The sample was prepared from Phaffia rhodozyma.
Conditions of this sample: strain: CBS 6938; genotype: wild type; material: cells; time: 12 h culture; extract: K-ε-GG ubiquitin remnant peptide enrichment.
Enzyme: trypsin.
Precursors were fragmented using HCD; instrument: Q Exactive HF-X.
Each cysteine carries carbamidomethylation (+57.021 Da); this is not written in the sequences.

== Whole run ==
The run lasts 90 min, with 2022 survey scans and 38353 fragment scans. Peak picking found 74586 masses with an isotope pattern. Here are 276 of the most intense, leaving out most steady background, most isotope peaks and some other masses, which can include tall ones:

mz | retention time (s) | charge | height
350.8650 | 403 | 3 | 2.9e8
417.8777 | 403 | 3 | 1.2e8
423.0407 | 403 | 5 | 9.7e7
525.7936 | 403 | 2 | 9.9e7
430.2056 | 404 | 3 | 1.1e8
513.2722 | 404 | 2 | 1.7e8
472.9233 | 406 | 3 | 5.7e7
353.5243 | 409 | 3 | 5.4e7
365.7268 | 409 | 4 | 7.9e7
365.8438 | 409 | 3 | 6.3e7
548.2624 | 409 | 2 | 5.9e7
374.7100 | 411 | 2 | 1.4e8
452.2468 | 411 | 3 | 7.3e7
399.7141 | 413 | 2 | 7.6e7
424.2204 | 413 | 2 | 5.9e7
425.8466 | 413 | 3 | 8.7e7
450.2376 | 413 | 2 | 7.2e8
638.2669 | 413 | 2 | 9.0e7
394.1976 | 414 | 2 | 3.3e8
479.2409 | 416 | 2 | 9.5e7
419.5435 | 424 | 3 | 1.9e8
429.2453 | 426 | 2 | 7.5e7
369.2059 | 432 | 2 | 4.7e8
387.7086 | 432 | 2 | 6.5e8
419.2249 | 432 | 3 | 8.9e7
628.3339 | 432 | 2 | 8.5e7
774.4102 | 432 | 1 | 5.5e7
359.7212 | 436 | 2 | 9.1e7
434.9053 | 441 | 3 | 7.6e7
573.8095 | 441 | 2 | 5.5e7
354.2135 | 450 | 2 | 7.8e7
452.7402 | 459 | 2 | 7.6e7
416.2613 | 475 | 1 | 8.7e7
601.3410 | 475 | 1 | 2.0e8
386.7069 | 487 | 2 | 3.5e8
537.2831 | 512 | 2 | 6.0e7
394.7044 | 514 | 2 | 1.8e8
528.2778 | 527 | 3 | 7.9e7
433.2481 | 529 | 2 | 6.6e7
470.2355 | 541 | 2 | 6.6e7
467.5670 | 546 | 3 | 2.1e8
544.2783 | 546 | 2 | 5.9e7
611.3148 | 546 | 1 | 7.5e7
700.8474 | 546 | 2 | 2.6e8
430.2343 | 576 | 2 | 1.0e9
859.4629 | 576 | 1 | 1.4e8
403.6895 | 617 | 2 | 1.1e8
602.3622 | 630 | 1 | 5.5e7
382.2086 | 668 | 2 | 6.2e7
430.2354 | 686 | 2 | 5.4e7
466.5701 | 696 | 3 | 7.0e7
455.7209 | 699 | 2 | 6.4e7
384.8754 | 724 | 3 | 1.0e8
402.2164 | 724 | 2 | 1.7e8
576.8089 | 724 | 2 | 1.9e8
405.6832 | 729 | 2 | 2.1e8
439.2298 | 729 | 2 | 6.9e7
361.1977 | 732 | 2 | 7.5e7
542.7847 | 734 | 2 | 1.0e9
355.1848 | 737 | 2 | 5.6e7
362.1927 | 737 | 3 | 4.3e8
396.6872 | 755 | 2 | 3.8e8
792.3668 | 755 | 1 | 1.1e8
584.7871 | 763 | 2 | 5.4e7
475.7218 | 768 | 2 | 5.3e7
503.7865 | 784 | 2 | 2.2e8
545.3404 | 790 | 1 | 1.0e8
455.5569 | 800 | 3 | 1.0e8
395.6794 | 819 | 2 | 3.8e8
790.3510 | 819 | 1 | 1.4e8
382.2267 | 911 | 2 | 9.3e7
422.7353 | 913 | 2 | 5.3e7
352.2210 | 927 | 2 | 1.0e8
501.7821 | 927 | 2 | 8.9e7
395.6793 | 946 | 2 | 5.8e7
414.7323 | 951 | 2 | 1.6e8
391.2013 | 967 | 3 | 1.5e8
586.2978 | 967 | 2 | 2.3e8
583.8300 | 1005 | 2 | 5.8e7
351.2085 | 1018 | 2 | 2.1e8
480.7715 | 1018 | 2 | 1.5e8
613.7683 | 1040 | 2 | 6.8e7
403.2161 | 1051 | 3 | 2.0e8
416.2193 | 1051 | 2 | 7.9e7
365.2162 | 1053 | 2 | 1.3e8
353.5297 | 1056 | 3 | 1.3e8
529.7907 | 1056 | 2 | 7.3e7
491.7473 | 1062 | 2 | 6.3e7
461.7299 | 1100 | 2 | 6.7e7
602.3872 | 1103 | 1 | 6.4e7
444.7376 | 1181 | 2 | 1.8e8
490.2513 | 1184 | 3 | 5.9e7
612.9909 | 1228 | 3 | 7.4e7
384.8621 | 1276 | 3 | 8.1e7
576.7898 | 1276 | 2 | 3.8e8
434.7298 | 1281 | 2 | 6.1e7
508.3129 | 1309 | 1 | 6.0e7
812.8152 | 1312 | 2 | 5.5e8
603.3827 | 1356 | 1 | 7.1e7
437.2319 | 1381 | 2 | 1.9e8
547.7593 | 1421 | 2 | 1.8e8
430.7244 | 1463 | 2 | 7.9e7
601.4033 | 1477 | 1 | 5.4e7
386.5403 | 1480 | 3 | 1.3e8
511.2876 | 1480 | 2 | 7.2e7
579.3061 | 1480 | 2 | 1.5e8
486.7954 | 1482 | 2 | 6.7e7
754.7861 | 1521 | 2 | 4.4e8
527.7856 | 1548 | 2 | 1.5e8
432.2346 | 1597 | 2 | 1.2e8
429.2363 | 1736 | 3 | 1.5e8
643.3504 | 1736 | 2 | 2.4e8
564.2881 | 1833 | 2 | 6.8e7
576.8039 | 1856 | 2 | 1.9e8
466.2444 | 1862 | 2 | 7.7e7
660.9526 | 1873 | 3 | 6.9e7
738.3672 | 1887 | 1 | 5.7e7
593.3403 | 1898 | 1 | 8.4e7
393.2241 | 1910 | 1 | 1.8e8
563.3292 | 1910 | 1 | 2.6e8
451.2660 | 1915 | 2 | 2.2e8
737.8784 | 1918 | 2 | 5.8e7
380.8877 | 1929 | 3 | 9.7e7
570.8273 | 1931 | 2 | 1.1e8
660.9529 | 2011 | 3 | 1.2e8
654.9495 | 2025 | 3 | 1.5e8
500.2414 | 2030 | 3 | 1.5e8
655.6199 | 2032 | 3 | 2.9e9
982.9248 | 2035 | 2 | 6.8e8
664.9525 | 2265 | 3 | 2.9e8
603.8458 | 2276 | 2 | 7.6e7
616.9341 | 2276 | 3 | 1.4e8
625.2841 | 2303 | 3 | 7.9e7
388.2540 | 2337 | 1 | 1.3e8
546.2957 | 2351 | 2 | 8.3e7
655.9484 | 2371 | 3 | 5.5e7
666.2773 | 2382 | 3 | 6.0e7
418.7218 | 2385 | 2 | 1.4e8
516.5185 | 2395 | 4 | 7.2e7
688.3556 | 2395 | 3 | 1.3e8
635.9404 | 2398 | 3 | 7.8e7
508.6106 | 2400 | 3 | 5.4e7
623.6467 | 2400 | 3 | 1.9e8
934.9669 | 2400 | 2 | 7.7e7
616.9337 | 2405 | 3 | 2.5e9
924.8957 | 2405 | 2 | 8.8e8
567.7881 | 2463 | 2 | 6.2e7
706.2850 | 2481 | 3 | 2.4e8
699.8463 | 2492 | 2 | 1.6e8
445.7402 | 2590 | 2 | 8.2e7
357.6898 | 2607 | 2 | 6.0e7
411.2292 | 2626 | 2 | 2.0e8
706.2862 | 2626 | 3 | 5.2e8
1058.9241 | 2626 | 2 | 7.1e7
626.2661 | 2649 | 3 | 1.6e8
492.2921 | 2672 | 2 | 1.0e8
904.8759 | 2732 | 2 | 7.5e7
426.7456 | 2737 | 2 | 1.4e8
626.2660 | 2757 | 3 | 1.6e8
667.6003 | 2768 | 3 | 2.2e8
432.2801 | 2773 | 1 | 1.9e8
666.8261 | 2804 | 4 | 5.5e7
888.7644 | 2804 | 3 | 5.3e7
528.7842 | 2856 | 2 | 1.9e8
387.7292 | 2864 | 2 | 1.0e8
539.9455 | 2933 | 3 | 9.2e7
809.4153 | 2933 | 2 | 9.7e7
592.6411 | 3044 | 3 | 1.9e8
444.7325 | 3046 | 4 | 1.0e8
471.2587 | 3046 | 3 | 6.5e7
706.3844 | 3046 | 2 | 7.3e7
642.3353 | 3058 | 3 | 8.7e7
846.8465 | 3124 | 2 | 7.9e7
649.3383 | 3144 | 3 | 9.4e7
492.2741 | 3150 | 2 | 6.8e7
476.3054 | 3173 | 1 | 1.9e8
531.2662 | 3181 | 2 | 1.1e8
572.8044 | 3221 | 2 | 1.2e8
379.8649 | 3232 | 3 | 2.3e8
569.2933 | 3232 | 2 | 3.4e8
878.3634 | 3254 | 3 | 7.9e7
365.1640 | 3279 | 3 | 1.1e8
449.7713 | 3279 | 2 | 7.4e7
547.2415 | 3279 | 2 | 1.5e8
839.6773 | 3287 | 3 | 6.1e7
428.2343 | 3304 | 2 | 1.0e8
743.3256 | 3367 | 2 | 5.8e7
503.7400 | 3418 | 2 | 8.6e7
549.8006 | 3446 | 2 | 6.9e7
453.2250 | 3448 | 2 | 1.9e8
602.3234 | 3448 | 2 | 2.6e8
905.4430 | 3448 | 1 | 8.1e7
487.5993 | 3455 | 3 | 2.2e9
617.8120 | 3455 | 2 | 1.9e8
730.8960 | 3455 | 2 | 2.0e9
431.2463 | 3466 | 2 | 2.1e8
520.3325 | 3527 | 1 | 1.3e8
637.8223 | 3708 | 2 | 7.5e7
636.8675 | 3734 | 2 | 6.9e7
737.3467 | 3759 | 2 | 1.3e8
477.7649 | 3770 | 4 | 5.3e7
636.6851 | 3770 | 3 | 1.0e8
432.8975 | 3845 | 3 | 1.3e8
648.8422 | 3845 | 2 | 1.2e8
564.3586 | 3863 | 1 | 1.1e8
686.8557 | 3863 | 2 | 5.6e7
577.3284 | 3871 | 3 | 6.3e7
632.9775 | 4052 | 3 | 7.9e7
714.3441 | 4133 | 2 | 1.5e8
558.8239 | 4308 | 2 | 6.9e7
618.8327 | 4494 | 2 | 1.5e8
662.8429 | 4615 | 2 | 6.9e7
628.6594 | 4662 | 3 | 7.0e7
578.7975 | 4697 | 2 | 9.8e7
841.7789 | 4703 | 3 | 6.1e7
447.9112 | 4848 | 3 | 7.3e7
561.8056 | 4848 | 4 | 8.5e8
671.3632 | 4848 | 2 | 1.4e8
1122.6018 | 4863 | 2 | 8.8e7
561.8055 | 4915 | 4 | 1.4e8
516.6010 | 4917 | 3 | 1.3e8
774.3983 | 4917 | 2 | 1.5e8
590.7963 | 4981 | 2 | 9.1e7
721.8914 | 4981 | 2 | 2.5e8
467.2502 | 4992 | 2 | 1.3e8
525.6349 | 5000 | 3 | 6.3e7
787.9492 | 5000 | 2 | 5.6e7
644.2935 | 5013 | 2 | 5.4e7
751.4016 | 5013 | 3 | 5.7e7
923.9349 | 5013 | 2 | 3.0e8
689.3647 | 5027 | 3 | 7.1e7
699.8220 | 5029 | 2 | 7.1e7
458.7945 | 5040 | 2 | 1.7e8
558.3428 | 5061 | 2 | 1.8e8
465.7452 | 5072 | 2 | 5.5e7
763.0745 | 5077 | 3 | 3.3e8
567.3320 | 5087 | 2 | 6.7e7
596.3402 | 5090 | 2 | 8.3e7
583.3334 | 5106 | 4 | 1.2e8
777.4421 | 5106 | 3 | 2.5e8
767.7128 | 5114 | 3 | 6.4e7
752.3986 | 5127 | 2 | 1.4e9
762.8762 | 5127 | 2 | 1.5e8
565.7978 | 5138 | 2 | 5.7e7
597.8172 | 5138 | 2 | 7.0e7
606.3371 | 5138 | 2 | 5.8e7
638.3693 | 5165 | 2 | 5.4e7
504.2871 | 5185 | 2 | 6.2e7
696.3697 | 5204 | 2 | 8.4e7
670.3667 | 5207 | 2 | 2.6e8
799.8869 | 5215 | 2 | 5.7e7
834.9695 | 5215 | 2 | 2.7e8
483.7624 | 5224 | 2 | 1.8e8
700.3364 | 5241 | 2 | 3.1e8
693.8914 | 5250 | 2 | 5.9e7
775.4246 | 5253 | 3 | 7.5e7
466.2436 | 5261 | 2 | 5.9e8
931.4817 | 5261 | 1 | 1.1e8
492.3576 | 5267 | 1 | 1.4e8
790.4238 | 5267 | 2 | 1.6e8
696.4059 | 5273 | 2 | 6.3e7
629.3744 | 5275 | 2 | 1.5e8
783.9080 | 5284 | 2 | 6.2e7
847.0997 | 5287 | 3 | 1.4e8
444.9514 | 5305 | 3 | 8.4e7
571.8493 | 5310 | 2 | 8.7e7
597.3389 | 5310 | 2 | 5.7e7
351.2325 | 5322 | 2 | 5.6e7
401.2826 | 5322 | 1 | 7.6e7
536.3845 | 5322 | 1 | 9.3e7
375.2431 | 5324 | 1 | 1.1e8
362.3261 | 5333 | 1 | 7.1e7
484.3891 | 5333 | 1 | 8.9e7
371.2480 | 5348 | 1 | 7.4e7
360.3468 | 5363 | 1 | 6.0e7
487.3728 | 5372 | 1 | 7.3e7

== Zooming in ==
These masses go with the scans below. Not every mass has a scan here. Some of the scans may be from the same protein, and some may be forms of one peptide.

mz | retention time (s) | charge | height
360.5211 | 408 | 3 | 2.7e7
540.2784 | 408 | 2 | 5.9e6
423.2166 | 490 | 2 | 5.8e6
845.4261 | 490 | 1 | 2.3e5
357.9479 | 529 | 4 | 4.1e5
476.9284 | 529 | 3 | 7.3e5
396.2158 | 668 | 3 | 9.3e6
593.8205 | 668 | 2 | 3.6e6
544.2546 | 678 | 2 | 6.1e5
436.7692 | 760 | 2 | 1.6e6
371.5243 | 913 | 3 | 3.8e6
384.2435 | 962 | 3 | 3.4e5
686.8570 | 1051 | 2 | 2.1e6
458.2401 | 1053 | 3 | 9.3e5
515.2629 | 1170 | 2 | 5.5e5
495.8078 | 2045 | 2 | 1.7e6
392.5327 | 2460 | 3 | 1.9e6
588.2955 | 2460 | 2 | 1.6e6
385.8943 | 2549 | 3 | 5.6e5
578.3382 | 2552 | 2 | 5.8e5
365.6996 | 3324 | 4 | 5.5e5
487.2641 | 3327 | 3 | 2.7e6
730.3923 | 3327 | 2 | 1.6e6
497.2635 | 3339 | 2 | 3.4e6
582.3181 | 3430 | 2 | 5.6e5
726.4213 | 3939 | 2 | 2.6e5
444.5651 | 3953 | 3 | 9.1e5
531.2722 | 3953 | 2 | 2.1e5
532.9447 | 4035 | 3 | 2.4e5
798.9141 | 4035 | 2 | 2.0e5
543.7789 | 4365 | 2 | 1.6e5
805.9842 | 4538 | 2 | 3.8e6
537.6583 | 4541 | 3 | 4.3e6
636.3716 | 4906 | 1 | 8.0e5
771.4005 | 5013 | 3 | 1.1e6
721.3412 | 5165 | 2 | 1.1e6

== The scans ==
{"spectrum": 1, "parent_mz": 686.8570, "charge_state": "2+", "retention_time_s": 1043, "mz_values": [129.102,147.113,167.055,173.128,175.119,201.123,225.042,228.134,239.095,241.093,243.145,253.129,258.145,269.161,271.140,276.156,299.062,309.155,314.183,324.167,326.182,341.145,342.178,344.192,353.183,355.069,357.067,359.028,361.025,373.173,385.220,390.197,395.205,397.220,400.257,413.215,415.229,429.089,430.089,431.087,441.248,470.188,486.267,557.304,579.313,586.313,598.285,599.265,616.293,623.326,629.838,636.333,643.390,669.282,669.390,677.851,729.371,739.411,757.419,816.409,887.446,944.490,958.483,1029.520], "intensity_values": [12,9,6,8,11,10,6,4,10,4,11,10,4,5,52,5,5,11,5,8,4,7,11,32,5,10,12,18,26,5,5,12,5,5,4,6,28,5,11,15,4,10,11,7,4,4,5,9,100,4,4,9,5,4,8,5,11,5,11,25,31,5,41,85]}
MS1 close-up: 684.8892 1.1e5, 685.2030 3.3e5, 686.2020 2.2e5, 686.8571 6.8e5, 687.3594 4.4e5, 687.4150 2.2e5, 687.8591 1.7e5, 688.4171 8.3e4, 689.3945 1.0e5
Candidate: TK(gg)AAASLPENEK (confident)
From: Ribosomal protein L13A (rpL13A, Q9C1U7, Phaffia rhodozyma)
Labelled peaks:
| m/z | ion |
|---|---|
| 147.113 | y1 |
| 276.156 | y2 |
| 390.197 | y3 |
| 616.293 | y5 |
| 729.371 | y6 |
| 816.409 | y7 |
| 887.446 | y8 |
| 958.483 | y9 |
| 1029.520 | y10 |
| 636.333 | y11 2+ |
| 344.192 | b2 |
| 415.229 | b3 |
| 486.267 | b4 |
| 557.304 | b5 |
| 757.419 | b7 |
| 129.102 | y1-H2O |
| 258.145 | y2-H2O |
| 373.173 | y3-NH3 |
| 598.285 | y5-H2O |
| 599.265 | y5-NH3 |
| 326.182 | b2-H2O |
| 397.220 | b3-H2O |
| 739.411 | b7-H2O |
| 677.851 | prec-H2O 2+ |
| 173.128 | int. SL-CO |
| 201.123 | int. SL |
| 314.183 | int. K(gg)A |
| 341.145 | int. PEN |
| 385.220 | int. K(gg)AA |
| 470.188 | int. PENE |

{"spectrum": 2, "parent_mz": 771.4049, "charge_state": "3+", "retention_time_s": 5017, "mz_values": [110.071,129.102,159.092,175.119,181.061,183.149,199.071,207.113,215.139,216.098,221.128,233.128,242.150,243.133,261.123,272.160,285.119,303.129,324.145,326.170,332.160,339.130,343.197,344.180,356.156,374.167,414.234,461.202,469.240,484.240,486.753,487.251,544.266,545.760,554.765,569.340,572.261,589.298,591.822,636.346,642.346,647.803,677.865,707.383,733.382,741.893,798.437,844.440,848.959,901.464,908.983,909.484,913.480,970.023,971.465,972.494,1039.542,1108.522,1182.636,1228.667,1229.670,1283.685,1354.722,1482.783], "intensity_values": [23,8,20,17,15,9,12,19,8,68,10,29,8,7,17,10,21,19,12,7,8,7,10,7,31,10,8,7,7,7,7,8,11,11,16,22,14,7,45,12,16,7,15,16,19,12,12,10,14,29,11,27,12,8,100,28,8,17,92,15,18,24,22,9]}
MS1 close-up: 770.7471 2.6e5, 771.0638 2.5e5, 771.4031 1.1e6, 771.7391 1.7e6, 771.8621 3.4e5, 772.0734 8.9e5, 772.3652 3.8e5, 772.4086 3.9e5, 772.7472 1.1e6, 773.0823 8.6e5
Candidate: SQSALETLQATPIAGHAFTNVR (confident)
From: Rhodanese-related sulfurtransferase (A0A0F7SRG3, Phaffia rhodozyma)
Labelled peaks:
| m/z | ion |
|---|---|
| 175.119 | y1 |
| 636.346 | y5 |
| 707.383 | y6 |
| 844.440 | y7 |
| 901.464 | y8 |
| 972.494 | y9 |
| 486.753 | y9 2+ |
| 1182.636 | y11 |
| 591.822 | y11 2+ |
| 1283.685 | y12 |
| 642.346 | y12 2+ |
| 1354.722 | y13 |
| 677.865 | y13 2+ |
| 1482.783 | y14 |
| 741.893 | y14 2+ |
| 798.437 | y15 2+ |
| 848.959 | y16 2+ |
| 913.480 | y17 2+ |
| 970.023 | y18 2+ |
| 216.098 | b2 |
| 303.129 | b3 |
| 374.167 | b4 |
| 487.251 | b5 |
| 733.382 | y14-NH3 2+ |
| 199.071 | b2-NH3 |
| 285.119 | b3-H2O |
| 356.156 | b4-H2O |
| 469.240 | b5-H2O |
| 215.139 | int. TL |
| 242.150 | int. LQ |
| 243.133 | int. LE |
| 272.160 | int. SAL |
| 326.170 | int. LET-H2O |
| 343.197 | int. TLQ |
| 344.180 | int. LET |
| 414.234 | int. TLQA |
| 110.071 | imm H |

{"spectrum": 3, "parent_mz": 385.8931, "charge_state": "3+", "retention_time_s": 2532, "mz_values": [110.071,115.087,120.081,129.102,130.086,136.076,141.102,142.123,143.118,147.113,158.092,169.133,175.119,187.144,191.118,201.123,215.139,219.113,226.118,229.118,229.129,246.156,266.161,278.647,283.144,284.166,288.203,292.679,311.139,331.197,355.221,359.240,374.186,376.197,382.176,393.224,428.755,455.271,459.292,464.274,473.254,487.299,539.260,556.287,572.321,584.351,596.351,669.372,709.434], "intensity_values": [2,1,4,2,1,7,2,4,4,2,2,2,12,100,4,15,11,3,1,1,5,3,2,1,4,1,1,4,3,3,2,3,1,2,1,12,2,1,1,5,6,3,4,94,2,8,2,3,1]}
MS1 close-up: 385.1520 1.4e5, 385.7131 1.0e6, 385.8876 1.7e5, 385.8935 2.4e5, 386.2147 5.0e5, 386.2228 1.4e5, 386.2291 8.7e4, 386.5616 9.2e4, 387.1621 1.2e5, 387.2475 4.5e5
Candidate: K(gg)MVVPQALR (fairly confident)
From: Ribosomal protein L13A (rpL13A, Q9C1U7, Phaffia rhodozyma)
Labelled peaks:
| m/z | ion |
|---|---|
| 175.119 | y1 |
| 288.203 | y2 |
| 359.240 | y3 |
| 487.299 | y4 |
| 584.351 | y5 |
| 292.679 | y5 2+ |
| 374.186 | b2 |
| 473.254 | b3 |
| 572.321 | b4 |
| 669.372 | b5 |
| 158.092 | y1-NH3 |
| 284.166 | y5-NH3 2+ |

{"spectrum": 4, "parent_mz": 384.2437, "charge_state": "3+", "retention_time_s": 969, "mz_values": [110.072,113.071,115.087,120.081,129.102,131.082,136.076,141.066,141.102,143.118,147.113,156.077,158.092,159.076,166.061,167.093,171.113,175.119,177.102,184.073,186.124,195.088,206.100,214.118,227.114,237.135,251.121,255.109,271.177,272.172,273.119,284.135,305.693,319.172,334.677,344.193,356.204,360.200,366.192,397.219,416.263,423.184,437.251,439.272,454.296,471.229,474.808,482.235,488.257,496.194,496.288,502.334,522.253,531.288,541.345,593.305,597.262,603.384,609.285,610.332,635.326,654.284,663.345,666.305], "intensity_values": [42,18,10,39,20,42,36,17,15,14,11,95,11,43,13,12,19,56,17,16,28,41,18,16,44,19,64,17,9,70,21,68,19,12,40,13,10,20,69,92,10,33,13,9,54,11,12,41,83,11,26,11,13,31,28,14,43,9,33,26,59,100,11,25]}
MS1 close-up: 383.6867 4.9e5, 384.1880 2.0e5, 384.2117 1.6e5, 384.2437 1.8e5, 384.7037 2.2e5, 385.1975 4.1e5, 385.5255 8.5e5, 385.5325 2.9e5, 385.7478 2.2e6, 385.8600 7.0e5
Candidate: SRPLRPAVVR (leaning)
From: Uncharacterized protein (A0A0F7SSF0, Phaffia rhodozyma), if the peptide is right
Labelled peaks:
| m/z | ion |
|---|---|
| 175.119 | y1 |
| 541.345 | y5 |
| 271.177 | y5 2+ |
| 454.296 | y8 2+ |
| 305.693 | b5 2+ |
| 439.272 | b8 2+ |
| 158.092 | y1-NH3 |
| 227.114 | b2-NH3 |
| 437.251 | b4-NH3 |
Apparently also in the isolation window: LGDYSGR/2 at m/z 384.19, with b2 171.113, y3 319.172, y4 482.235, y5 597.262, y6 654.284

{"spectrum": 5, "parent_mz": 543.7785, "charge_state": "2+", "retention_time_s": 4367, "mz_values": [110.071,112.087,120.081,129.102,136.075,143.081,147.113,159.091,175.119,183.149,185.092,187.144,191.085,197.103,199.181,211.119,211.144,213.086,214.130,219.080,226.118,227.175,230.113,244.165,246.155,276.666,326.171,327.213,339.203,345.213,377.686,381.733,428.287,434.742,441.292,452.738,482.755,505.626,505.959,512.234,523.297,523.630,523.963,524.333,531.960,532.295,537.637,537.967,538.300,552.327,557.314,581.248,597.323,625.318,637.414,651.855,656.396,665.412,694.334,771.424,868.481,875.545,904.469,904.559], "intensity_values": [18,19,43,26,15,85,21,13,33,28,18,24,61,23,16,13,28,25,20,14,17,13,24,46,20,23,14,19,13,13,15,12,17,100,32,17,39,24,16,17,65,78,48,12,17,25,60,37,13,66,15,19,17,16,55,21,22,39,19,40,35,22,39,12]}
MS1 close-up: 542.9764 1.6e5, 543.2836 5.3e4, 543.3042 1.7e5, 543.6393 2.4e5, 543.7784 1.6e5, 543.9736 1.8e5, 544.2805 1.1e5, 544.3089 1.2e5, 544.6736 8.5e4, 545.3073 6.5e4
Candidate: SMPDLDALPK (confident)
From: Succinate dehydrogenase assembly factor 2, mitochondrial (A0A0F7SSN9, Phaffia rhodozyma)
Labelled peaks:
| m/z | ion |
|---|---|
| 147.113 | y1 |
| 244.165 | y2 |
| 428.287 | y4 |
| 656.396 | y6 |
| 771.424 | y7 |
| 868.481 | y8 |
| 434.742 | y8 2+ |
| 219.080 | b2 |
| 129.102 | y1-H2O |
| 191.085 | a2 |

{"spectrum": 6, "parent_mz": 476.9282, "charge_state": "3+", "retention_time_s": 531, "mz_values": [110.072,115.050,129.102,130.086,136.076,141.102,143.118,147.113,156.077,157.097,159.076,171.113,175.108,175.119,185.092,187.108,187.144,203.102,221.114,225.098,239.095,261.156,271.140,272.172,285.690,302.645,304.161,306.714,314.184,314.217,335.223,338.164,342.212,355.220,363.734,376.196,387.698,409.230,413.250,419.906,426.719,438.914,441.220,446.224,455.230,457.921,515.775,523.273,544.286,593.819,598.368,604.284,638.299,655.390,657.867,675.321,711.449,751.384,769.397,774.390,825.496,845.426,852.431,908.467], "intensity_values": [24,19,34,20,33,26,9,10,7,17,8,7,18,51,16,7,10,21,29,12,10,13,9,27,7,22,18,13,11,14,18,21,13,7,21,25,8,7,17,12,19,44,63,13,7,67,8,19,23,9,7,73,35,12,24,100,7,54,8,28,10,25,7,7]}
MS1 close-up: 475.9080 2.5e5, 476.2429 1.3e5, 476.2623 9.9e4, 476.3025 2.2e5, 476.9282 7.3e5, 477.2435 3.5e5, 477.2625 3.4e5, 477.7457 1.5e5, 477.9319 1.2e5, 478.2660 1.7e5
Candidate: K(gg)VK(gg)AVAYHER (fairly confident)
From: Ribosomal protein L13A (rpL13A, Q9C1U7, Phaffia rhodozyma)
Labelled peaks:
| m/z | ion |
|---|---|
| 175.119 | y1 |
| 304.161 | y2 |
| 441.220 | y3 |
| 221.114 | y3 2+ |
| 604.284 | y4 |
| 302.645 | y4 2+ |
| 675.321 | y5 |
| 338.164 | y5 2+ |
| 774.390 | y6 |
| 387.698 | y6 2+ |
| 845.426 | y7 |
| 544.286 | y8 2+ |
| 593.819 | y9 2+ |
| 342.212 | b2 |
| 655.390 | b4 |
| 825.496 | b6 |
| 413.250 | b6 2+ |
| 314.217 | a2 |
| 143.118 | int. AV-CO |
| 171.113 | int. AV |
| 314.184 | int. K(gg)A |
| 110.072 | imm H |
| 136.076 | imm Y |

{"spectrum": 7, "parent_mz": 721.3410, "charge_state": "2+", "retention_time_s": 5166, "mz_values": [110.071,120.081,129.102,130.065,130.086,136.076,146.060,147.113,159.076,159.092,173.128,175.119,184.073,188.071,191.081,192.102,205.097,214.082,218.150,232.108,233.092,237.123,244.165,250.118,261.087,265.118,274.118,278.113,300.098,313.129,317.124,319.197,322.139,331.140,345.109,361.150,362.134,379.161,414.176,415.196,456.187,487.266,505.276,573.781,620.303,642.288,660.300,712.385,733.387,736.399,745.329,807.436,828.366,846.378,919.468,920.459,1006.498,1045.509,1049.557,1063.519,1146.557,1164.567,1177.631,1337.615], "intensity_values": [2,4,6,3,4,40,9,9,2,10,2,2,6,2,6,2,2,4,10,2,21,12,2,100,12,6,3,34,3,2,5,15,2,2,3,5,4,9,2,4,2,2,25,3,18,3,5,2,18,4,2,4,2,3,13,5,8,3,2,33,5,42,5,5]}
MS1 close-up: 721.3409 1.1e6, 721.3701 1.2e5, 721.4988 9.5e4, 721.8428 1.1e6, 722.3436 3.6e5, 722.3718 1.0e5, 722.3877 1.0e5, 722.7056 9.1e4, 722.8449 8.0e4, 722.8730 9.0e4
Candidate: NYTGSWLDWTAK (confident)
From: Rhodanese-related sulfurtransferase (A0A0F7SRG3, Phaffia rhodozyma)
Labelled peaks:
| m/z | ion |
|---|---|
| 147.113 | y1 |
| 218.150 | y2 |
| 319.197 | y3 |
| 505.276 | y4 |
| 620.303 | y5 |
| 733.387 | y6 |
| 919.468 | y7 |
| 1006.498 | y8 |
| 1063.519 | y9 |
| 1164.567 | y10 |
| 278.113 | b2 |
| 379.161 | b3 |
| 129.102 | y1-H2O |
| 130.086 | y1-NH3 |
| 487.266 | y4-H2O |
| 1045.509 | y9-H2O |
| 1146.557 | y10-H2O |
| 573.781 | y10-H2O 2+ |
| 261.087 | b2-NH3 |
| 361.150 | b3-H2O |
| 362.134 | b3-NH3 |
| 250.118 | a2 |
| 159.076 | int. TG |
| 237.123 | int. YT-CO |
| 265.118 | int. YT |
| 274.118 | int. SW |
| 313.129 | int. GSW-H2O |
| 322.139 | int. YTG |
| 331.140 | int. GSW |
| 415.196 | int. WLD |
| 136.076 | imm Y |
| 159.092 | imm W |

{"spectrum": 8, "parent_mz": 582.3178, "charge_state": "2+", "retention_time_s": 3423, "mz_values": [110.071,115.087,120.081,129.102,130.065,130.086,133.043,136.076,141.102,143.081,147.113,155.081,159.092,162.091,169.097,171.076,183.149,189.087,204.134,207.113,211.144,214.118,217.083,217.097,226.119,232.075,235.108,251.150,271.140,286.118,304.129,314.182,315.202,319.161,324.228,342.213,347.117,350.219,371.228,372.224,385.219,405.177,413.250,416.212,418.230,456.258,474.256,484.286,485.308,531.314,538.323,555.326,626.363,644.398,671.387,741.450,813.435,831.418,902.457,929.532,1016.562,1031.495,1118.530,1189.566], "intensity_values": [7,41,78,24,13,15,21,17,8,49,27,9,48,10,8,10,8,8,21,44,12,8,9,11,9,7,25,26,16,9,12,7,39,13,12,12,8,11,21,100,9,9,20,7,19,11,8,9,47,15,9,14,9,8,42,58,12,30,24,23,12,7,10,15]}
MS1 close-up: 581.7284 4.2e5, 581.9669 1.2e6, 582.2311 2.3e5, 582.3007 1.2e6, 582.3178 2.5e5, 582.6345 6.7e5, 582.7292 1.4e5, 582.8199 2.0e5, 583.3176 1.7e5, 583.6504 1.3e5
Candidate: FSSTPIIVDGK (confident)
From: Ribosomal protein L13A (rpL13A, Q9C1U7, Phaffia rhodozyma)
Labelled peaks:
| m/z | ion |
|---|---|
| 147.113 | y1 |
| 204.134 | y2 |
| 319.161 | y3 |
| 418.230 | y4 |
| 531.314 | y5 |
| 644.398 | y6 |
| 741.450 | y7 |
| 371.228 | y7 2+ |
| 929.532 | y9 |
| 1016.562 | y10 |
| 235.108 | b2 |
| 129.102 | y1-H2O |
| 130.086 | y1-NH3 |
| 217.097 | b2-H2O |
| 304.129 | b3-H2O |
| 405.177 | b4-H2O |
| 207.113 | a2 |
| 324.228 | int. PII |
| 538.323 | int. PIIVD |
| 120.081 | imm F |

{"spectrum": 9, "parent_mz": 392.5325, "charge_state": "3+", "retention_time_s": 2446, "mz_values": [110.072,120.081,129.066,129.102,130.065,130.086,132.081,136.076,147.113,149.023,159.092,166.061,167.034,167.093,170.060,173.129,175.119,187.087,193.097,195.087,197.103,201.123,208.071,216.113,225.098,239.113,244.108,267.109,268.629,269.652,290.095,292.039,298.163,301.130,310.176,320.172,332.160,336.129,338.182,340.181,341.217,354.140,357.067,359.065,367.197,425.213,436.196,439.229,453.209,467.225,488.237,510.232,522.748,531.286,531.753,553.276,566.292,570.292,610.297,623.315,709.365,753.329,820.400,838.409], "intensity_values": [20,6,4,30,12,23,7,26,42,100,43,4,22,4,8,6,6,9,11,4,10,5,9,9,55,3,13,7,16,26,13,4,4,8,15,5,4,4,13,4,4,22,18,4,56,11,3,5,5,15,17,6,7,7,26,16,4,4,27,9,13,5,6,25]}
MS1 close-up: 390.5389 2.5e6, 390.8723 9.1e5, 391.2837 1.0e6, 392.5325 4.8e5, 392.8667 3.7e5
Candidate: LSHEVGWGYK (confident)
From: Ribosomal protein L13A (rpL13A, Q9C1U7, Phaffia rhodozyma)
Labelled peaks:
| m/z | ion |
|---|---|
| 147.113 | y1 |
| 310.176 | y2 |
| 367.197 | y3 |
| 553.276 | y4 |
| 610.297 | y5 |
| 709.365 | y6 |
| 838.409 | y7 |
| 488.237 | y8 2+ |
| 531.753 | y9 2+ |
| 201.123 | b2 |
| 338.182 | b3 |
| 467.225 | b4 |
| 566.292 | b5 |
| 623.315 | b6 |
| 129.102 | y1-H2O |
| 130.086 | y1-NH3 |
| 268.629 | y4-NH3 2+ |
| 820.400 | y7-H2O |
| 522.748 | y9-H2O 2+ |
| 320.172 | b3-H2O |
| 173.129 | a2 |
| 439.229 | a4 |
| 197.103 | int. SH-CO |
| 216.113 | int. GW-CO |
| 225.098 | int. SH |
| 239.113 | int. HE-CO |
| 244.108 | int. GW |
| 267.109 | int. HE |
| 301.130 | int. GWG |
| 336.129 | int. SHE-H2O |
| 354.140 | int. SHE |
| 453.209 | int. SHEV |
| 110.072 | imm H |
| 136.076 | imm Y |
| 159.092 | imm W |

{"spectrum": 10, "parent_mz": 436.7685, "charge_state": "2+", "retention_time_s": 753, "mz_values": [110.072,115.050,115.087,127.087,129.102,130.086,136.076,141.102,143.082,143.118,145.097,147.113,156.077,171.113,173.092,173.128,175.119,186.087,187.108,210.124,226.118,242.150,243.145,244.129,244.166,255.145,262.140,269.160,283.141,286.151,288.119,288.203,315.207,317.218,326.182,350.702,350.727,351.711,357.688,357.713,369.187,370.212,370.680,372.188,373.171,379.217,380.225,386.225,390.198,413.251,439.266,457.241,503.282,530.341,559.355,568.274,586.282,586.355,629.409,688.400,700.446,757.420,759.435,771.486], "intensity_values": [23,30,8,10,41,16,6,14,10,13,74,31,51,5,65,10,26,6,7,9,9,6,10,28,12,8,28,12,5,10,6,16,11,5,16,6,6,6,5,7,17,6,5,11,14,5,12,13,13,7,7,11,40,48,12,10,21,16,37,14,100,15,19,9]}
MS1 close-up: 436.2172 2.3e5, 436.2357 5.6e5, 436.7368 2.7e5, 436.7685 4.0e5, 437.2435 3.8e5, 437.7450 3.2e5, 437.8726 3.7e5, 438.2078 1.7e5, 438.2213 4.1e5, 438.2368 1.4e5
Candidate: TAAVK(gg)LR (confident)
From: Ribosomal protein L13A (rpL13A, Q9C1U7, Phaffia rhodozyma)
Labelled peaks:
| m/z | ion |
|---|---|
| 175.119 | y1 |
| 288.203 | y2 |
| 530.341 | y3 |
| 629.409 | y4 |
| 315.207 | y4 2+ |
| 700.446 | y5 |
| 350.727 | y5 2+ |
| 771.486 | y6 |
| 173.092 | b2 |
| 244.129 | b3 |
| 226.118 | b3-H2O |
| 145.097 | a2 |
| 242.150 | int. AAV |
| 413.251 | int. AVK(gg) |

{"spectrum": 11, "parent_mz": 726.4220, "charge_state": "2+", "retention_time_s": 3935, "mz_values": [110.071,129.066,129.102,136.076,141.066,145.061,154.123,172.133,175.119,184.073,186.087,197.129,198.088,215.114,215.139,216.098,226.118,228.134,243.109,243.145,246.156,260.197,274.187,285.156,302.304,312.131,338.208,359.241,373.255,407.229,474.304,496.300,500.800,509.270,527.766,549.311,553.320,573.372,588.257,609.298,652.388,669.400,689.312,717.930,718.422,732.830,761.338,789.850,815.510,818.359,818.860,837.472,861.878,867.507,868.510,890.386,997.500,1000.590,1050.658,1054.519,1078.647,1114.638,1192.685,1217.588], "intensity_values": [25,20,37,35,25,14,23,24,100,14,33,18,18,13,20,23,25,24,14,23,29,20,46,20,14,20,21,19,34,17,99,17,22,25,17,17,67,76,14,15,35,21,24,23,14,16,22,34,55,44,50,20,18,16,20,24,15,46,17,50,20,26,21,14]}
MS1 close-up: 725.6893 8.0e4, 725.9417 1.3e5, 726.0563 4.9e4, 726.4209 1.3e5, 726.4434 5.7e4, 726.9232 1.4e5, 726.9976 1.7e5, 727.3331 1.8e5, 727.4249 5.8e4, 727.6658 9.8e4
Candidate: (pyro)-QILNGQK(gg)VTVVR (confident)
From: Ribosomal protein L13A (rpL13A, Q9C1U7, Phaffia rhodozyma)
Labelled peaks:
| m/z | ion |
|---|---|
| 175.119 | y1 |
| 274.187 | y2 |
| 373.255 | y3 |
| 474.304 | y4 |
| 573.372 | y5 |
| 815.510 | y6 |
| 1000.590 | y8 |
| 500.800 | y8 2+ |
| 1114.638 | y9 |
| 338.208 | b3 |
| 509.270 | b5 |
| 549.311 | y9-NH3 2+ |
| 197.129 | a2 |
| 285.156 | int. LNG |

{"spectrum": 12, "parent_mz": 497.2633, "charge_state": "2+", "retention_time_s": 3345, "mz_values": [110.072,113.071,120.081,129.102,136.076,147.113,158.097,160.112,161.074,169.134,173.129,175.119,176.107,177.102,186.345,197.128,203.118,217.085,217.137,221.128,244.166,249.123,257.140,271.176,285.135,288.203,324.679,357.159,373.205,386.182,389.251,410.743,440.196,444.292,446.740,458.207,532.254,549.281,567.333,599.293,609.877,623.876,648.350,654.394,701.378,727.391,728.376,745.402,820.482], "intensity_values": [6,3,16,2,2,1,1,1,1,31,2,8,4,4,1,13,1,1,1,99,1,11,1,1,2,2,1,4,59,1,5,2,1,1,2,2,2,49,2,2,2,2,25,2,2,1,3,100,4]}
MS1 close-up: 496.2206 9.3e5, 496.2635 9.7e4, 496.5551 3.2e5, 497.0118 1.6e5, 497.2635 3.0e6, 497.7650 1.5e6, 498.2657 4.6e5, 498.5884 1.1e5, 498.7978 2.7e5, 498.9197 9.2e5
Candidate: TFPVCTIR (confident)
From: Ubiquitin-activating enzyme E1-like (A0A0F7SG24, Phaffia rhodozyma)
Labelled peaks:
| m/z | ion |
|---|---|
| 175.119 | y1 |
| 288.203 | y2 |
| 389.251 | y3 |
| 549.281 | y4 |
| 648.350 | y5 |
| 324.679 | y5 2+ |
| 745.402 | y6 |
| 373.205 | y6 2+ |
| 446.740 | y7 2+ |
| 249.123 | b2 |
| 271.176 | y2-NH3 |
| 532.254 | y4-NH3 |
| 727.391 | y6-H2O |
| 728.376 | y6-NH3 |
| 221.128 | a2 |
| 169.134 | int. PV-CO |
| 197.128 | int. PV |
| 357.159 | int. PVC |
| 458.207 | int. PVCT |
| 120.081 | imm F |

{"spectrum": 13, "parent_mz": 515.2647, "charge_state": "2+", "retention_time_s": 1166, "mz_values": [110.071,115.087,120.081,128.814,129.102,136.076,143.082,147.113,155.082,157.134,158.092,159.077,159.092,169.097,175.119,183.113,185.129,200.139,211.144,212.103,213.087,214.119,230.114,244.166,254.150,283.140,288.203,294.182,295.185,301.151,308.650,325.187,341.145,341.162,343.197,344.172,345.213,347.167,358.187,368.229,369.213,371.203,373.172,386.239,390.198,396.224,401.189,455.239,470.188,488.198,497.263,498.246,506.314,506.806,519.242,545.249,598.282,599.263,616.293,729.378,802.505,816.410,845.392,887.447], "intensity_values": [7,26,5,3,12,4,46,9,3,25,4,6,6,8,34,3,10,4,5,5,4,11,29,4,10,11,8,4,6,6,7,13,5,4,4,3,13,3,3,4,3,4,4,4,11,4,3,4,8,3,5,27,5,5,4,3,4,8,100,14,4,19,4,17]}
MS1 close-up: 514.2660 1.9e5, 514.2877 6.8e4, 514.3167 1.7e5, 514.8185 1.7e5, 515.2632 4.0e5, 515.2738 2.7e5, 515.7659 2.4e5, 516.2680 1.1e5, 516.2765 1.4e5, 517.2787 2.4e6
Against scan 1, the neutral mass is about 343.18 Da lighter. Recurring here: scan 1's y1, y3, y5, y6, y7 and y8. Shifted by that mass: that scan's b4 to 143.082 (b2 here), b5 to 214.119 (b3 here).
Candidate: AAASLPENEK (confident)
From: Ribosomal protein L13A (rpL13A, Q9C1U7, Phaffia rhodozyma)
Labelled peaks:
| m/z | ion |
|---|---|
| 147.113 | y1 |
| 390.198 | y3 |
| 519.242 | y4 |
| 616.293 | y5 |
| 308.650 | y5 2+ |
| 729.378 | y6 |
| 816.410 | y7 |
| 887.447 | y8 |
| 143.082 | b2 |
| 214.119 | b3 |
| 301.151 | b4 |
| 129.102 | y1-H2O |
| 373.172 | y3-NH3 |
| 598.282 | y5-H2O |
| 599.263 | y5-NH3 |
| 283.140 | b4-H2O |
| 396.224 | b5-H2O |
| 115.087 | a2 |
| 159.077 | int. AS |
| 211.144 | int. LP |
| 212.103 | int. AAS-H2O |
| 230.114 | int. AAS |
| 341.145 | int. PEN |
| 343.197 | int. AASL |
| 369.213 | int. ASLP |
| 470.188 | int. PENE |

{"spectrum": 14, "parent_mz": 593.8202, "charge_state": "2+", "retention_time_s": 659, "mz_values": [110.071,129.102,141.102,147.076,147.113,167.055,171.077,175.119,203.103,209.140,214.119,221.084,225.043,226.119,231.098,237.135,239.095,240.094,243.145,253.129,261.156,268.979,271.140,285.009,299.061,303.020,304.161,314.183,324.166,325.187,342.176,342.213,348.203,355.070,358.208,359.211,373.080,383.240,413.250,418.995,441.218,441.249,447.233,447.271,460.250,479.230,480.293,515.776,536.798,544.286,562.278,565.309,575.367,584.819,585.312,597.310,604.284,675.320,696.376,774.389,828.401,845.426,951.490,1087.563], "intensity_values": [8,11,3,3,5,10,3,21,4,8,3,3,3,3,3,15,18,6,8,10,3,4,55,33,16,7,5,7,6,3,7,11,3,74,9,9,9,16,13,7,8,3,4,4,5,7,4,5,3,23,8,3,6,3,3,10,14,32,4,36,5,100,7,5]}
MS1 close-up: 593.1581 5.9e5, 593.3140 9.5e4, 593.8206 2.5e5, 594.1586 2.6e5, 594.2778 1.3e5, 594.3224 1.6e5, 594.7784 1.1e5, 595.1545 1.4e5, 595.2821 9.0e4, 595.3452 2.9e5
Against scan 6, this peptide measures about 242.14 Da lighter. The peaks in common include that scan's y1, y2, y3, y4, y5, y6, y7 and y8 2+. Moved by the same mass: scan 6's b4 to 413.250 (b3 here).
Candidate: VK(gg)AVAYHER (confident)
From: Ribosomal protein L13A (rpL13A, Q9C1U7, Phaffia rhodozyma)
Labelled peaks:
| m/z | ion |
|---|---|
| 175.119 | y1 |
| 304.161 | y2 |
| 441.218 | y3 |
| 604.284 | y4 |
| 675.320 | y5 |
| 774.389 | y6 |
| 845.426 | y7 |
| 1087.563 | y8 |
| 544.286 | y8 2+ |
| 342.213 | b2 |
| 413.250 | b3 |
| 828.401 | y7-NH3 |
| 325.187 | b2-NH3 |
| 584.819 | prec-H2O 2+ |
| 585.312 | prec-NH3 2+ |
| 110.071 | imm H |

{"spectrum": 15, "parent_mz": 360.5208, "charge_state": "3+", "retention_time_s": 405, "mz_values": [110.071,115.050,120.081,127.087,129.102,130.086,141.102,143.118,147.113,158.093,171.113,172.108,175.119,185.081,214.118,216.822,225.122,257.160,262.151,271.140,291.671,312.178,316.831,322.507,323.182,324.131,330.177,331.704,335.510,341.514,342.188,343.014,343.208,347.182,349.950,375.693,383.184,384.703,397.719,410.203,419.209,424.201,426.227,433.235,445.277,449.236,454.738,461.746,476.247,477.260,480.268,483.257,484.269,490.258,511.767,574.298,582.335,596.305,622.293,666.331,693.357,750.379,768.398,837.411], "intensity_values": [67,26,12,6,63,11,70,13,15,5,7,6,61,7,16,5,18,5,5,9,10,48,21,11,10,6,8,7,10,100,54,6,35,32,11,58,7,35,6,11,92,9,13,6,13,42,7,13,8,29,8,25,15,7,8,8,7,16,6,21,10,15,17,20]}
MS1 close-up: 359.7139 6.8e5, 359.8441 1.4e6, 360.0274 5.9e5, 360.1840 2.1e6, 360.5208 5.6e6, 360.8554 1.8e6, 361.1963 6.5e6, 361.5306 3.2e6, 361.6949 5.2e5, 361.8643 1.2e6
Candidate: K(gg)SGPFHHR (confident)
From: Ribosomal protein L13A (rpL13A, Q9C1U7, Phaffia rhodozyma)
Labelled peaks:
| m/z | ion |
|---|---|
| 175.119 | y1 |
| 312.178 | y2 |
| 449.236 | y3 |
| 225.122 | y3 2+ |
| 596.305 | y4 |
| 693.357 | y5 |
| 347.182 | y5 2+ |
| 750.379 | y6 |
| 375.693 | y6 2+ |
| 837.411 | y7 |
| 419.209 | y7 2+ |
| 330.177 | b2 |
| 158.093 | y1-NH3 |
| 410.203 | y7-H2O 2+ |
| 110.071 | imm H |
| 120.081 | imm F |

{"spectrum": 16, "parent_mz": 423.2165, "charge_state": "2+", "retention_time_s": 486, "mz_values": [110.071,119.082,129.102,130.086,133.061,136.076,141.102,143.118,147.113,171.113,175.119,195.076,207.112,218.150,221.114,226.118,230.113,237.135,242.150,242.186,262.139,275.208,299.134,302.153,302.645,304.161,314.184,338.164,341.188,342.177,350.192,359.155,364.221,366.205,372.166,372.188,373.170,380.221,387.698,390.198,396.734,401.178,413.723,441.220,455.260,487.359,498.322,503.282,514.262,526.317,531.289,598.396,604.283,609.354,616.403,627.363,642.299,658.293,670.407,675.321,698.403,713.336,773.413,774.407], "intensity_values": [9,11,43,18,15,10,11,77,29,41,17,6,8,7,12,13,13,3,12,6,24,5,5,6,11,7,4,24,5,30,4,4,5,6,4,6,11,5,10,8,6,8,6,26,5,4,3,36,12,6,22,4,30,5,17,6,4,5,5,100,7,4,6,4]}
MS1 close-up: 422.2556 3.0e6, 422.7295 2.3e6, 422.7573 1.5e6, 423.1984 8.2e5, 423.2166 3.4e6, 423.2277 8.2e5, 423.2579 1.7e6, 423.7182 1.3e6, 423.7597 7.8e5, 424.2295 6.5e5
Relative to scan 14, the neutral mass is about 341.21 Da lighter. Recurring here: that scan's y1, y2, y3, y4 and y5.
Candidate: AVAYHER (confident)
From: Ribosomal protein L13A (rpL13A, Q9C1U7, Phaffia rhodozyma)
Labelled peaks:
| m/z | ion |
|---|---|
| 175.119 | y1 |
| 304.161 | y2 |
| 441.220 | y3 |
| 604.283 | y4 |
| 302.645 | y4 2+ |
| 675.321 | y5 |
| 338.164 | y5 2+ |
| 387.698 | y6 2+ |
| 171.113 | b2 |
| 242.150 | b3 |
| 658.293 | y5-NH3 |
| 143.118 | a2 |
| 372.166 | int. AYH |
| 110.071 | imm H |
| 136.076 | imm Y |

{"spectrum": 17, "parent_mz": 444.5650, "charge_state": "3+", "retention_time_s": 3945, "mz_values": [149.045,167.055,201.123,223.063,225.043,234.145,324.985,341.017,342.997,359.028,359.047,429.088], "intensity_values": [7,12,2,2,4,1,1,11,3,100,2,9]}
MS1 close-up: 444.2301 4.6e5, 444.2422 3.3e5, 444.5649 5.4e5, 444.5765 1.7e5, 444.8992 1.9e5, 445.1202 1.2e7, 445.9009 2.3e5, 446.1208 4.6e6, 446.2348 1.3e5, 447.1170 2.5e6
Candidate: DIVDTLEEK(gg)R (tentative)
From: Ribosomal protein L13A (rpL13A, Q9C1U7, Phaffia rhodozyma), if the peptide is right
Labelled peaks:
| m/z | ion |
|---|---|
| 201.123 | a2 |

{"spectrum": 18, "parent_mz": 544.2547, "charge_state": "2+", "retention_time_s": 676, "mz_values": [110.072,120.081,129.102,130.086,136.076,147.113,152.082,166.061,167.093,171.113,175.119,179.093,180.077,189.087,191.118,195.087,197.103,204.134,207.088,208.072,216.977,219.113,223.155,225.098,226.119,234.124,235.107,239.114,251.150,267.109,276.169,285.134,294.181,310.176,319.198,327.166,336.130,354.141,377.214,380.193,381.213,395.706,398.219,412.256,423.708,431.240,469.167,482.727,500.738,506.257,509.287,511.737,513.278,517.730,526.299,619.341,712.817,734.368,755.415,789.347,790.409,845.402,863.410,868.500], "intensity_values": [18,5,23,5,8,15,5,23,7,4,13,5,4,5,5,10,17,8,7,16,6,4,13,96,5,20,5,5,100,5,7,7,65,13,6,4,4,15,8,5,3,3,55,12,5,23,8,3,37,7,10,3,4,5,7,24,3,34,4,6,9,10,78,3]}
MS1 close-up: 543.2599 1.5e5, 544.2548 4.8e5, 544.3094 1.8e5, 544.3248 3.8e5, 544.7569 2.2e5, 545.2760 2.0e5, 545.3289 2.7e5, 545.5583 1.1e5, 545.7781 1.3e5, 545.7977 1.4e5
Candidate: SHEDIETTR (confident)
From: Succinate dehydrogenase assembly factor 2, mitochondrial (A0A0F7SSN9, Phaffia rhodozyma)
Labelled peaks:
| m/z | ion |
|---|---|
| 175.119 | y1 |
| 276.169 | y2 |
| 377.214 | y3 |
| 506.257 | y4 |
| 619.341 | y5 |
| 310.176 | y5 2+ |
| 734.368 | y6 |
| 863.410 | y7 |
| 500.738 | y8 2+ |
| 225.098 | b2 |
| 354.141 | b3 |
| 469.167 | b4 |
| 845.402 | y7-H2O |
| 207.088 | b2-H2O |
| 336.130 | b3-H2O |
| 197.103 | a2 |
| 239.114 | int. HE-CO |
| 267.109 | int. HE |
| 110.072 | imm H |

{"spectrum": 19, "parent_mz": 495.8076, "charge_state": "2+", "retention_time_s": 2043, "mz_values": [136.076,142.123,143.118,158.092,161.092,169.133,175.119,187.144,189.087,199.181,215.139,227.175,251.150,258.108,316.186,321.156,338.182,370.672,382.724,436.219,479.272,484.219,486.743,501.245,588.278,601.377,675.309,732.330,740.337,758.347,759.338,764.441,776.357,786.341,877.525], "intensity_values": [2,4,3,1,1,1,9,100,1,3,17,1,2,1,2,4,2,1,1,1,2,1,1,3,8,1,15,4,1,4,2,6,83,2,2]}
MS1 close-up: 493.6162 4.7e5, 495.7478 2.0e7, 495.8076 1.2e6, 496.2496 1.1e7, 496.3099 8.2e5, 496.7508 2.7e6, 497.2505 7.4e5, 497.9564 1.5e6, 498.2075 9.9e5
Candidate: ILYK(gg)AIR (fairly confident)
From: Ribosomal protein L13A (rpL13A, Q9C1U7, Phaffia rhodozyma)
Labelled peaks:
| m/z | ion |
|---|---|
| 175.119 | y1 |
| 601.377 | y4 |
| 764.441 | y5 |
| 382.724 | y5 2+ |
| 877.525 | y6 |
| 227.175 | b2 |
| 158.092 | y1-NH3 |
| 199.181 | a2 |
| 136.076 | imm Y |
Apparently also in the isolation window: TLTSSYYR/2 at m/z 495.75, with b2 215.139, b3 316.186, y2 338.182, y3 501.245, y4 588.278, y5 675.309, y6 776.357

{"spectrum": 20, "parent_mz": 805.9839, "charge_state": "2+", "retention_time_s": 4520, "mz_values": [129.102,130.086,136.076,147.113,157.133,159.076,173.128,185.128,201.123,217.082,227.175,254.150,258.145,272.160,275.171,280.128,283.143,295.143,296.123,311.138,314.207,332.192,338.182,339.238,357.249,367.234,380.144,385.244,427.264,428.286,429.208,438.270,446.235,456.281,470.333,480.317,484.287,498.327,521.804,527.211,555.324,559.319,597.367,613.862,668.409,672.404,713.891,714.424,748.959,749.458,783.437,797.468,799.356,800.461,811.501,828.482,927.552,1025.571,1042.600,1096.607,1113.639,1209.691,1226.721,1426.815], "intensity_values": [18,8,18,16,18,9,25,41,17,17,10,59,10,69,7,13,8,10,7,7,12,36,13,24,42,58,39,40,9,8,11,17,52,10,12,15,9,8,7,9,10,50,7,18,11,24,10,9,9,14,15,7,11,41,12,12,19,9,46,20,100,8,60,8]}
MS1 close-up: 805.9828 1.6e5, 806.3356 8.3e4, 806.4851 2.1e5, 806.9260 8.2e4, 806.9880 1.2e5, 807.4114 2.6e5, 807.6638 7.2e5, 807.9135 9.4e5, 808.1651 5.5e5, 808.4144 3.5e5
Candidate: LASILAK(gg)QILNGQK (confident)
From: Ribosomal protein L13A (rpL13A, Q9C1U7, Phaffia rhodozyma)
Labelled peaks:
| m/z | ion |
|---|---|
| 147.113 | y1 |
| 275.171 | y2 |
| 332.192 | y3 |
| 446.235 | y4 |
| 559.319 | y5 |
| 672.404 | y6 |
| 800.461 | y7 |
| 1042.600 | y8 |
| 521.804 | y8 2+ |
| 1113.639 | y9 |
| 1226.721 | y10 |
| 613.862 | y10 2+ |
| 185.128 | b2 |
| 272.160 | b3 |
| 385.244 | b4 |
| 498.327 | b5 |
| 811.501 | b7 |
| 129.102 | y1-H2O |
| 130.086 | y1-NH3 |
| 258.145 | y2-NH3 |
| 429.208 | y4-NH3 |
| 783.437 | y7-NH3 |
| 1025.571 | y8-NH3 |
| 1096.607 | y9-NH3 |
| 1209.691 | y10-NH3 |
| 254.150 | b3-H2O |
| 367.234 | b4-H2O |
| 480.317 | b5-H2O |
| 157.133 | a2 |
| 357.249 | a4 |
| 470.333 | a5 |
| 797.468 | prec-NH3 2+ |
| 159.076 | int. AS |
| 173.128 | int. SI-CO |
| 201.123 | int. SI |
| 227.175 | int. IL |
| 314.207 | int. SIL |
| 427.264 | int. LAK(gg) |
| 484.287 | int. K(gg)QI |
| 555.324 | int. LAK(gg)Q |
| 597.367 | int. K(gg)QIL |

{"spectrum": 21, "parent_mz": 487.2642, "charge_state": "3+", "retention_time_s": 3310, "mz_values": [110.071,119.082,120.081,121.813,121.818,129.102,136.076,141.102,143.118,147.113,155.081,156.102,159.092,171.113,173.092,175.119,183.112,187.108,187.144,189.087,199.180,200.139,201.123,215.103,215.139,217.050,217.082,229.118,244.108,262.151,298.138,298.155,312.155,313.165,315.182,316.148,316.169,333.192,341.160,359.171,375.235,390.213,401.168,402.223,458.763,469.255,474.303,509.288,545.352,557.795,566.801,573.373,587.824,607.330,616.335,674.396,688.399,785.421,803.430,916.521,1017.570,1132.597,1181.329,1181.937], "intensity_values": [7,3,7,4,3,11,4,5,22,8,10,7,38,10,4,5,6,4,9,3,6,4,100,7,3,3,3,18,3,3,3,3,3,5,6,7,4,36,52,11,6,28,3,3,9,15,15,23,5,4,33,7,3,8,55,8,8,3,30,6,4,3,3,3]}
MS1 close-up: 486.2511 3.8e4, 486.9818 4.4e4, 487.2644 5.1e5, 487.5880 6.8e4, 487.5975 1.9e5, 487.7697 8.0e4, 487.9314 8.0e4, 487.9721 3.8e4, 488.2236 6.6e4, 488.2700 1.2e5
Candidate: DIVDTLEEK(gg)RK (confident)
From: Ribosomal protein L13A (rpL13A, Q9C1U7, Phaffia rhodozyma)
Labelled peaks:
| m/z | ion |
|---|---|
| 147.113 | y1 |
| 545.352 | y3 |
| 674.396 | y4 |
| 803.430 | y5 |
| 402.223 | y5 2+ |
| 916.521 | y6 |
| 458.763 | y6 2+ |
| 1017.570 | y7 |
| 509.288 | y7 2+ |
| 1132.597 | y8 |
| 566.801 | y8 2+ |
| 616.335 | y9 2+ |
| 229.118 | b2 |
| 129.102 | y1-H2O |
| 785.421 | y5-H2O |
| 557.795 | y8-H2O 2+ |
| 607.330 | y9-H2O 2+ |
| 201.123 | a2 |
| 187.108 | int. VD-CO |
| 187.144 | int. TL-CO |
| 189.087 | int. DT-CO |
| 215.103 | int. VD |
| 215.139 | int. TL |
| 217.082 | int. DT |
| 298.138 | int. VDT-H2O |
| 316.148 | int. VDT |

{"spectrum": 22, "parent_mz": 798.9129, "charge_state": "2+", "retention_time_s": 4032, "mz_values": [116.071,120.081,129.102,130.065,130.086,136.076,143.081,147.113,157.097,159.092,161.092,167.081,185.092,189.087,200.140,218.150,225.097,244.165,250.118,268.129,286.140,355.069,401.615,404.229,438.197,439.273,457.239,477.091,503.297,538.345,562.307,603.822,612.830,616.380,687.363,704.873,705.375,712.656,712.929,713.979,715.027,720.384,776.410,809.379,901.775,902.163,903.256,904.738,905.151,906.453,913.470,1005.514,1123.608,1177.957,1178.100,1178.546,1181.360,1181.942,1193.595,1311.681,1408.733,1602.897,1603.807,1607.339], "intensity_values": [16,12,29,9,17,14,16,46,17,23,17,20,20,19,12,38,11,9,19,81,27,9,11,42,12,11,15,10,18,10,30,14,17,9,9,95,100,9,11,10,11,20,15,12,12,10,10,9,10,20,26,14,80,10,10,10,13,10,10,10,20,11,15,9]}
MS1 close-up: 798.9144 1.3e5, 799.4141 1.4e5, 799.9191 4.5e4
Candidate: STPSTPIHCIVWAK (confident)
From: Ubiquitin-activating enzyme E1-like (A0A0F7SG24, Phaffia rhodozyma)
Labelled peaks:
| m/z | ion |
|---|---|
| 147.113 | y1 |
| 218.150 | y2 |
| 404.229 | y3 |
| 503.297 | y4 |
| 616.380 | y5 |
| 776.410 | y6 |
| 913.470 | y7 |
| 457.239 | y7 2+ |
| 1123.608 | y9 |
| 562.307 | y9 2+ |
| 612.830 | y10 2+ |
| 1311.681 | y11 |
| 1408.733 | y12 |
| 704.873 | y12 2+ |
| 189.087 | b2 |
| 286.140 | b3 |
| 1193.595 | b11 |
| 129.102 | y1-H2O |
| 130.086 | y1-NH3 |
| 200.140 | y2-H2O |
| 603.822 | y10-H2O 2+ |
| 268.129 | b3-H2O |
| 161.092 | a2 |
| 157.097 | int. PS-CO |
| 167.081 | int. PS-H2O |
| 185.092 | int. PS |
| 720.384 | int. PIHCIV |
| 159.092 | imm W |
| 705.375 | y12 2+ M+1 |

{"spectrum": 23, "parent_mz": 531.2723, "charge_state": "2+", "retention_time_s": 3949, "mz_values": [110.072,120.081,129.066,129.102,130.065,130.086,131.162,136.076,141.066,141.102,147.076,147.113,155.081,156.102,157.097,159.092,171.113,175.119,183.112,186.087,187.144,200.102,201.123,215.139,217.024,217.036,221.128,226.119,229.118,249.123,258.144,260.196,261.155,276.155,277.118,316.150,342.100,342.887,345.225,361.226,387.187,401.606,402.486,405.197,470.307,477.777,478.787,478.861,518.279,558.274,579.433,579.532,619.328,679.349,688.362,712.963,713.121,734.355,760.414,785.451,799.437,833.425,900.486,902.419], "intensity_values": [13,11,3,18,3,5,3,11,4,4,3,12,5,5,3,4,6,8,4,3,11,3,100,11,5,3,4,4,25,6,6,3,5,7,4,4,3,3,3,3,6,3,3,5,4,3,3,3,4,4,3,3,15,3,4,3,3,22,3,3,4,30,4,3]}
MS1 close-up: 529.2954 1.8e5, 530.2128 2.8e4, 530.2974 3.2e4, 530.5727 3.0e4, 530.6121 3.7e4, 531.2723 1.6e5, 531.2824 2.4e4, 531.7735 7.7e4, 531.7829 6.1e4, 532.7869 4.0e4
Against scan 21, the neutral mass is about 398.24 Da lighter. The peaks in common include that scan's b2 and y1. Shifted by that mass: scan 21's y4 to 276.155 (y2 here), y5 to 405.197 (y3 here), y6 to 518.279 (y4 here), y7 to 619.328 (y5 here), y8 to 734.355 (y6 here).
Candidate: DIVDTLEEK (confident)
From: Ribosomal protein L13A (rpL13A, Q9C1U7, Phaffia rhodozyma)
Labelled peaks:
| m/z | ion |
|---|---|
| 147.113 | y1 |
| 276.155 | y2 |
| 405.197 | y3 |
| 518.279 | y4 |
| 619.328 | y5 |
| 734.355 | y6 |
| 833.425 | y7 |
| 229.118 | b2 |
| 129.102 | y1-H2O |
| 130.086 | y1-NH3 |
| 258.144 | y2-H2O |
| 387.187 | y3-H2O |
| 201.123 | a2 |
| 187.144 | int. TL-CO |
| 215.139 | int. TL |
| 316.150 | int. VDT |

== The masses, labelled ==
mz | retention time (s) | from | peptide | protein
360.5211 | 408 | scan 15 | K(gg)SGPFHHR | rpL13A
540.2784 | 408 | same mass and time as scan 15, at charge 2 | K(gg)SGPFHHR | rpL13A
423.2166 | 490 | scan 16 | AVAYHER | rpL13A
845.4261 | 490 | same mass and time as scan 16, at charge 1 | AVAYHER | rpL13A
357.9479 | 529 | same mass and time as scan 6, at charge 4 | K(gg)VK(gg)AVAYHER | rpL13A
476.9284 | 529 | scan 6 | K(gg)VK(gg)AVAYHER | rpL13A
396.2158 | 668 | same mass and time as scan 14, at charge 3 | VK(gg)AVAYHER | rpL13A
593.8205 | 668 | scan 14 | VK(gg)AVAYHER | rpL13A
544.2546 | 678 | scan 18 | SHEDIETTR | Succinate dehydrogenase assembly factor 2, mitochondrial (A0A0F7SSN9)
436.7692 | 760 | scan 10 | TAAVK(gg)LR | rpL13A
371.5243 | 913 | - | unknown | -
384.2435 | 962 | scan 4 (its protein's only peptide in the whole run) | SRPLRPAVVR (uncertain) | Uncharacterized protein (A0A0F7SSF0), if the peptide is right (rests on one peptide)
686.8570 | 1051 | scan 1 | TK(gg)AAASLPENEK | rpL13A
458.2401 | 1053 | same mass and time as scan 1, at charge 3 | TK(gg)AAASLPENEK | rpL13A
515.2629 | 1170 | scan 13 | AAASLPENEK | rpL13A
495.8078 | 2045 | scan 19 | ILYK(gg)AIR | rpL13A
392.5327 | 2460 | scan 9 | LSHEVGWGYK | rpL13A
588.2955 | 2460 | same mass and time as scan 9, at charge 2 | LSHEVGWGYK | rpL13A
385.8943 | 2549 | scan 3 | K(gg)MVVPQALR | rpL13A
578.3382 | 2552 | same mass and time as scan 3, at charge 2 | K(gg)MVVPQALR | rpL13A
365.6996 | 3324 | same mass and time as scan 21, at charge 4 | DIVDTLEEK(gg)RK | rpL13A
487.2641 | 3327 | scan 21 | DIVDTLEEK(gg)RK | rpL13A
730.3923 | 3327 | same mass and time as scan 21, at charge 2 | DIVDTLEEK(gg)RK | rpL13A
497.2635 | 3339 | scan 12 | TFPVCTIR | Ubiquitin-activating enzyme E1-like (A0A0F7SG24)
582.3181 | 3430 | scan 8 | FSSTPIIVDGK | rpL13A
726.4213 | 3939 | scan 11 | (pyro)-QILNGQK(gg)VTVVR | rpL13A
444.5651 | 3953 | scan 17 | DIVDTLEEK(gg)R (uncertain) | rpL13A, if the peptide is right
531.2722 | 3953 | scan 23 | DIVDTLEEK | rpL13A
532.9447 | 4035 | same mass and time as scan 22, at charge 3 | STPSTPIHCIVWAK | Ubiquitin-activating enzyme E1-like (A0A0F7SG24)
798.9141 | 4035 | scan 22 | STPSTPIHCIVWAK | Ubiquitin-activating enzyme E1-like (A0A0F7SG24)
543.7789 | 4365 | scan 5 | SMPDLDALPK | Succinate dehydrogenase assembly factor 2, mitochondrial (A0A0F7SSN9)
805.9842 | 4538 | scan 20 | LASILAK(gg)QILNGQK | rpL13A
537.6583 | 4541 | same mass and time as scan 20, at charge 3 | LASILAK(gg)QILNGQK | rpL13A
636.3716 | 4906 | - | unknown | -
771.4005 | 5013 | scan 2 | SQSALETLQATPIAGHAFTNVR | Rhodanese-related sulfurtransferase (A0A0F7SRG3)
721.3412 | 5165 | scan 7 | NYTGSWLDWTAK | Rhodanese-related sulfurtransferase (A0A0F7SRG3)

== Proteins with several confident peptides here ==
- Scans 1, 3, 6, 8, 9, 10, 11, 13, 14, 15, 16, 19, 20, 21 and 23: 15 peptides of Ribosomal protein L13A (rpL13A, Q9C1U7, Phaffia rhodozyma). These scans cover residues 4-14, 21-39, 70-77, 82-88, 120-128, 144-173 and 175-193 of its 199 residues. Scan 17 may belong here too.
- Scans 2 and 7: 2 peptides of Rhodanese-related sulfurtransferase (A0A0F7SRG3, Phaffia rhodozyma). These scans cover residues 123-156 of its 171 residues.
- Scans 5 and 18: 2 peptides of Succinate dehydrogenase assembly factor 2, mitochondrial (A0A0F7SSN9, Phaffia rhodozyma). These scans cover residues 76-84 and 169-178 of its 183 residues.
- Scans 12 and 22: 2 peptides of Ubiquitin-activating enzyme E1-like (A0A0F7SG24, Phaffia rhodozyma). These scans cover residues 173-194 of its 648 residues.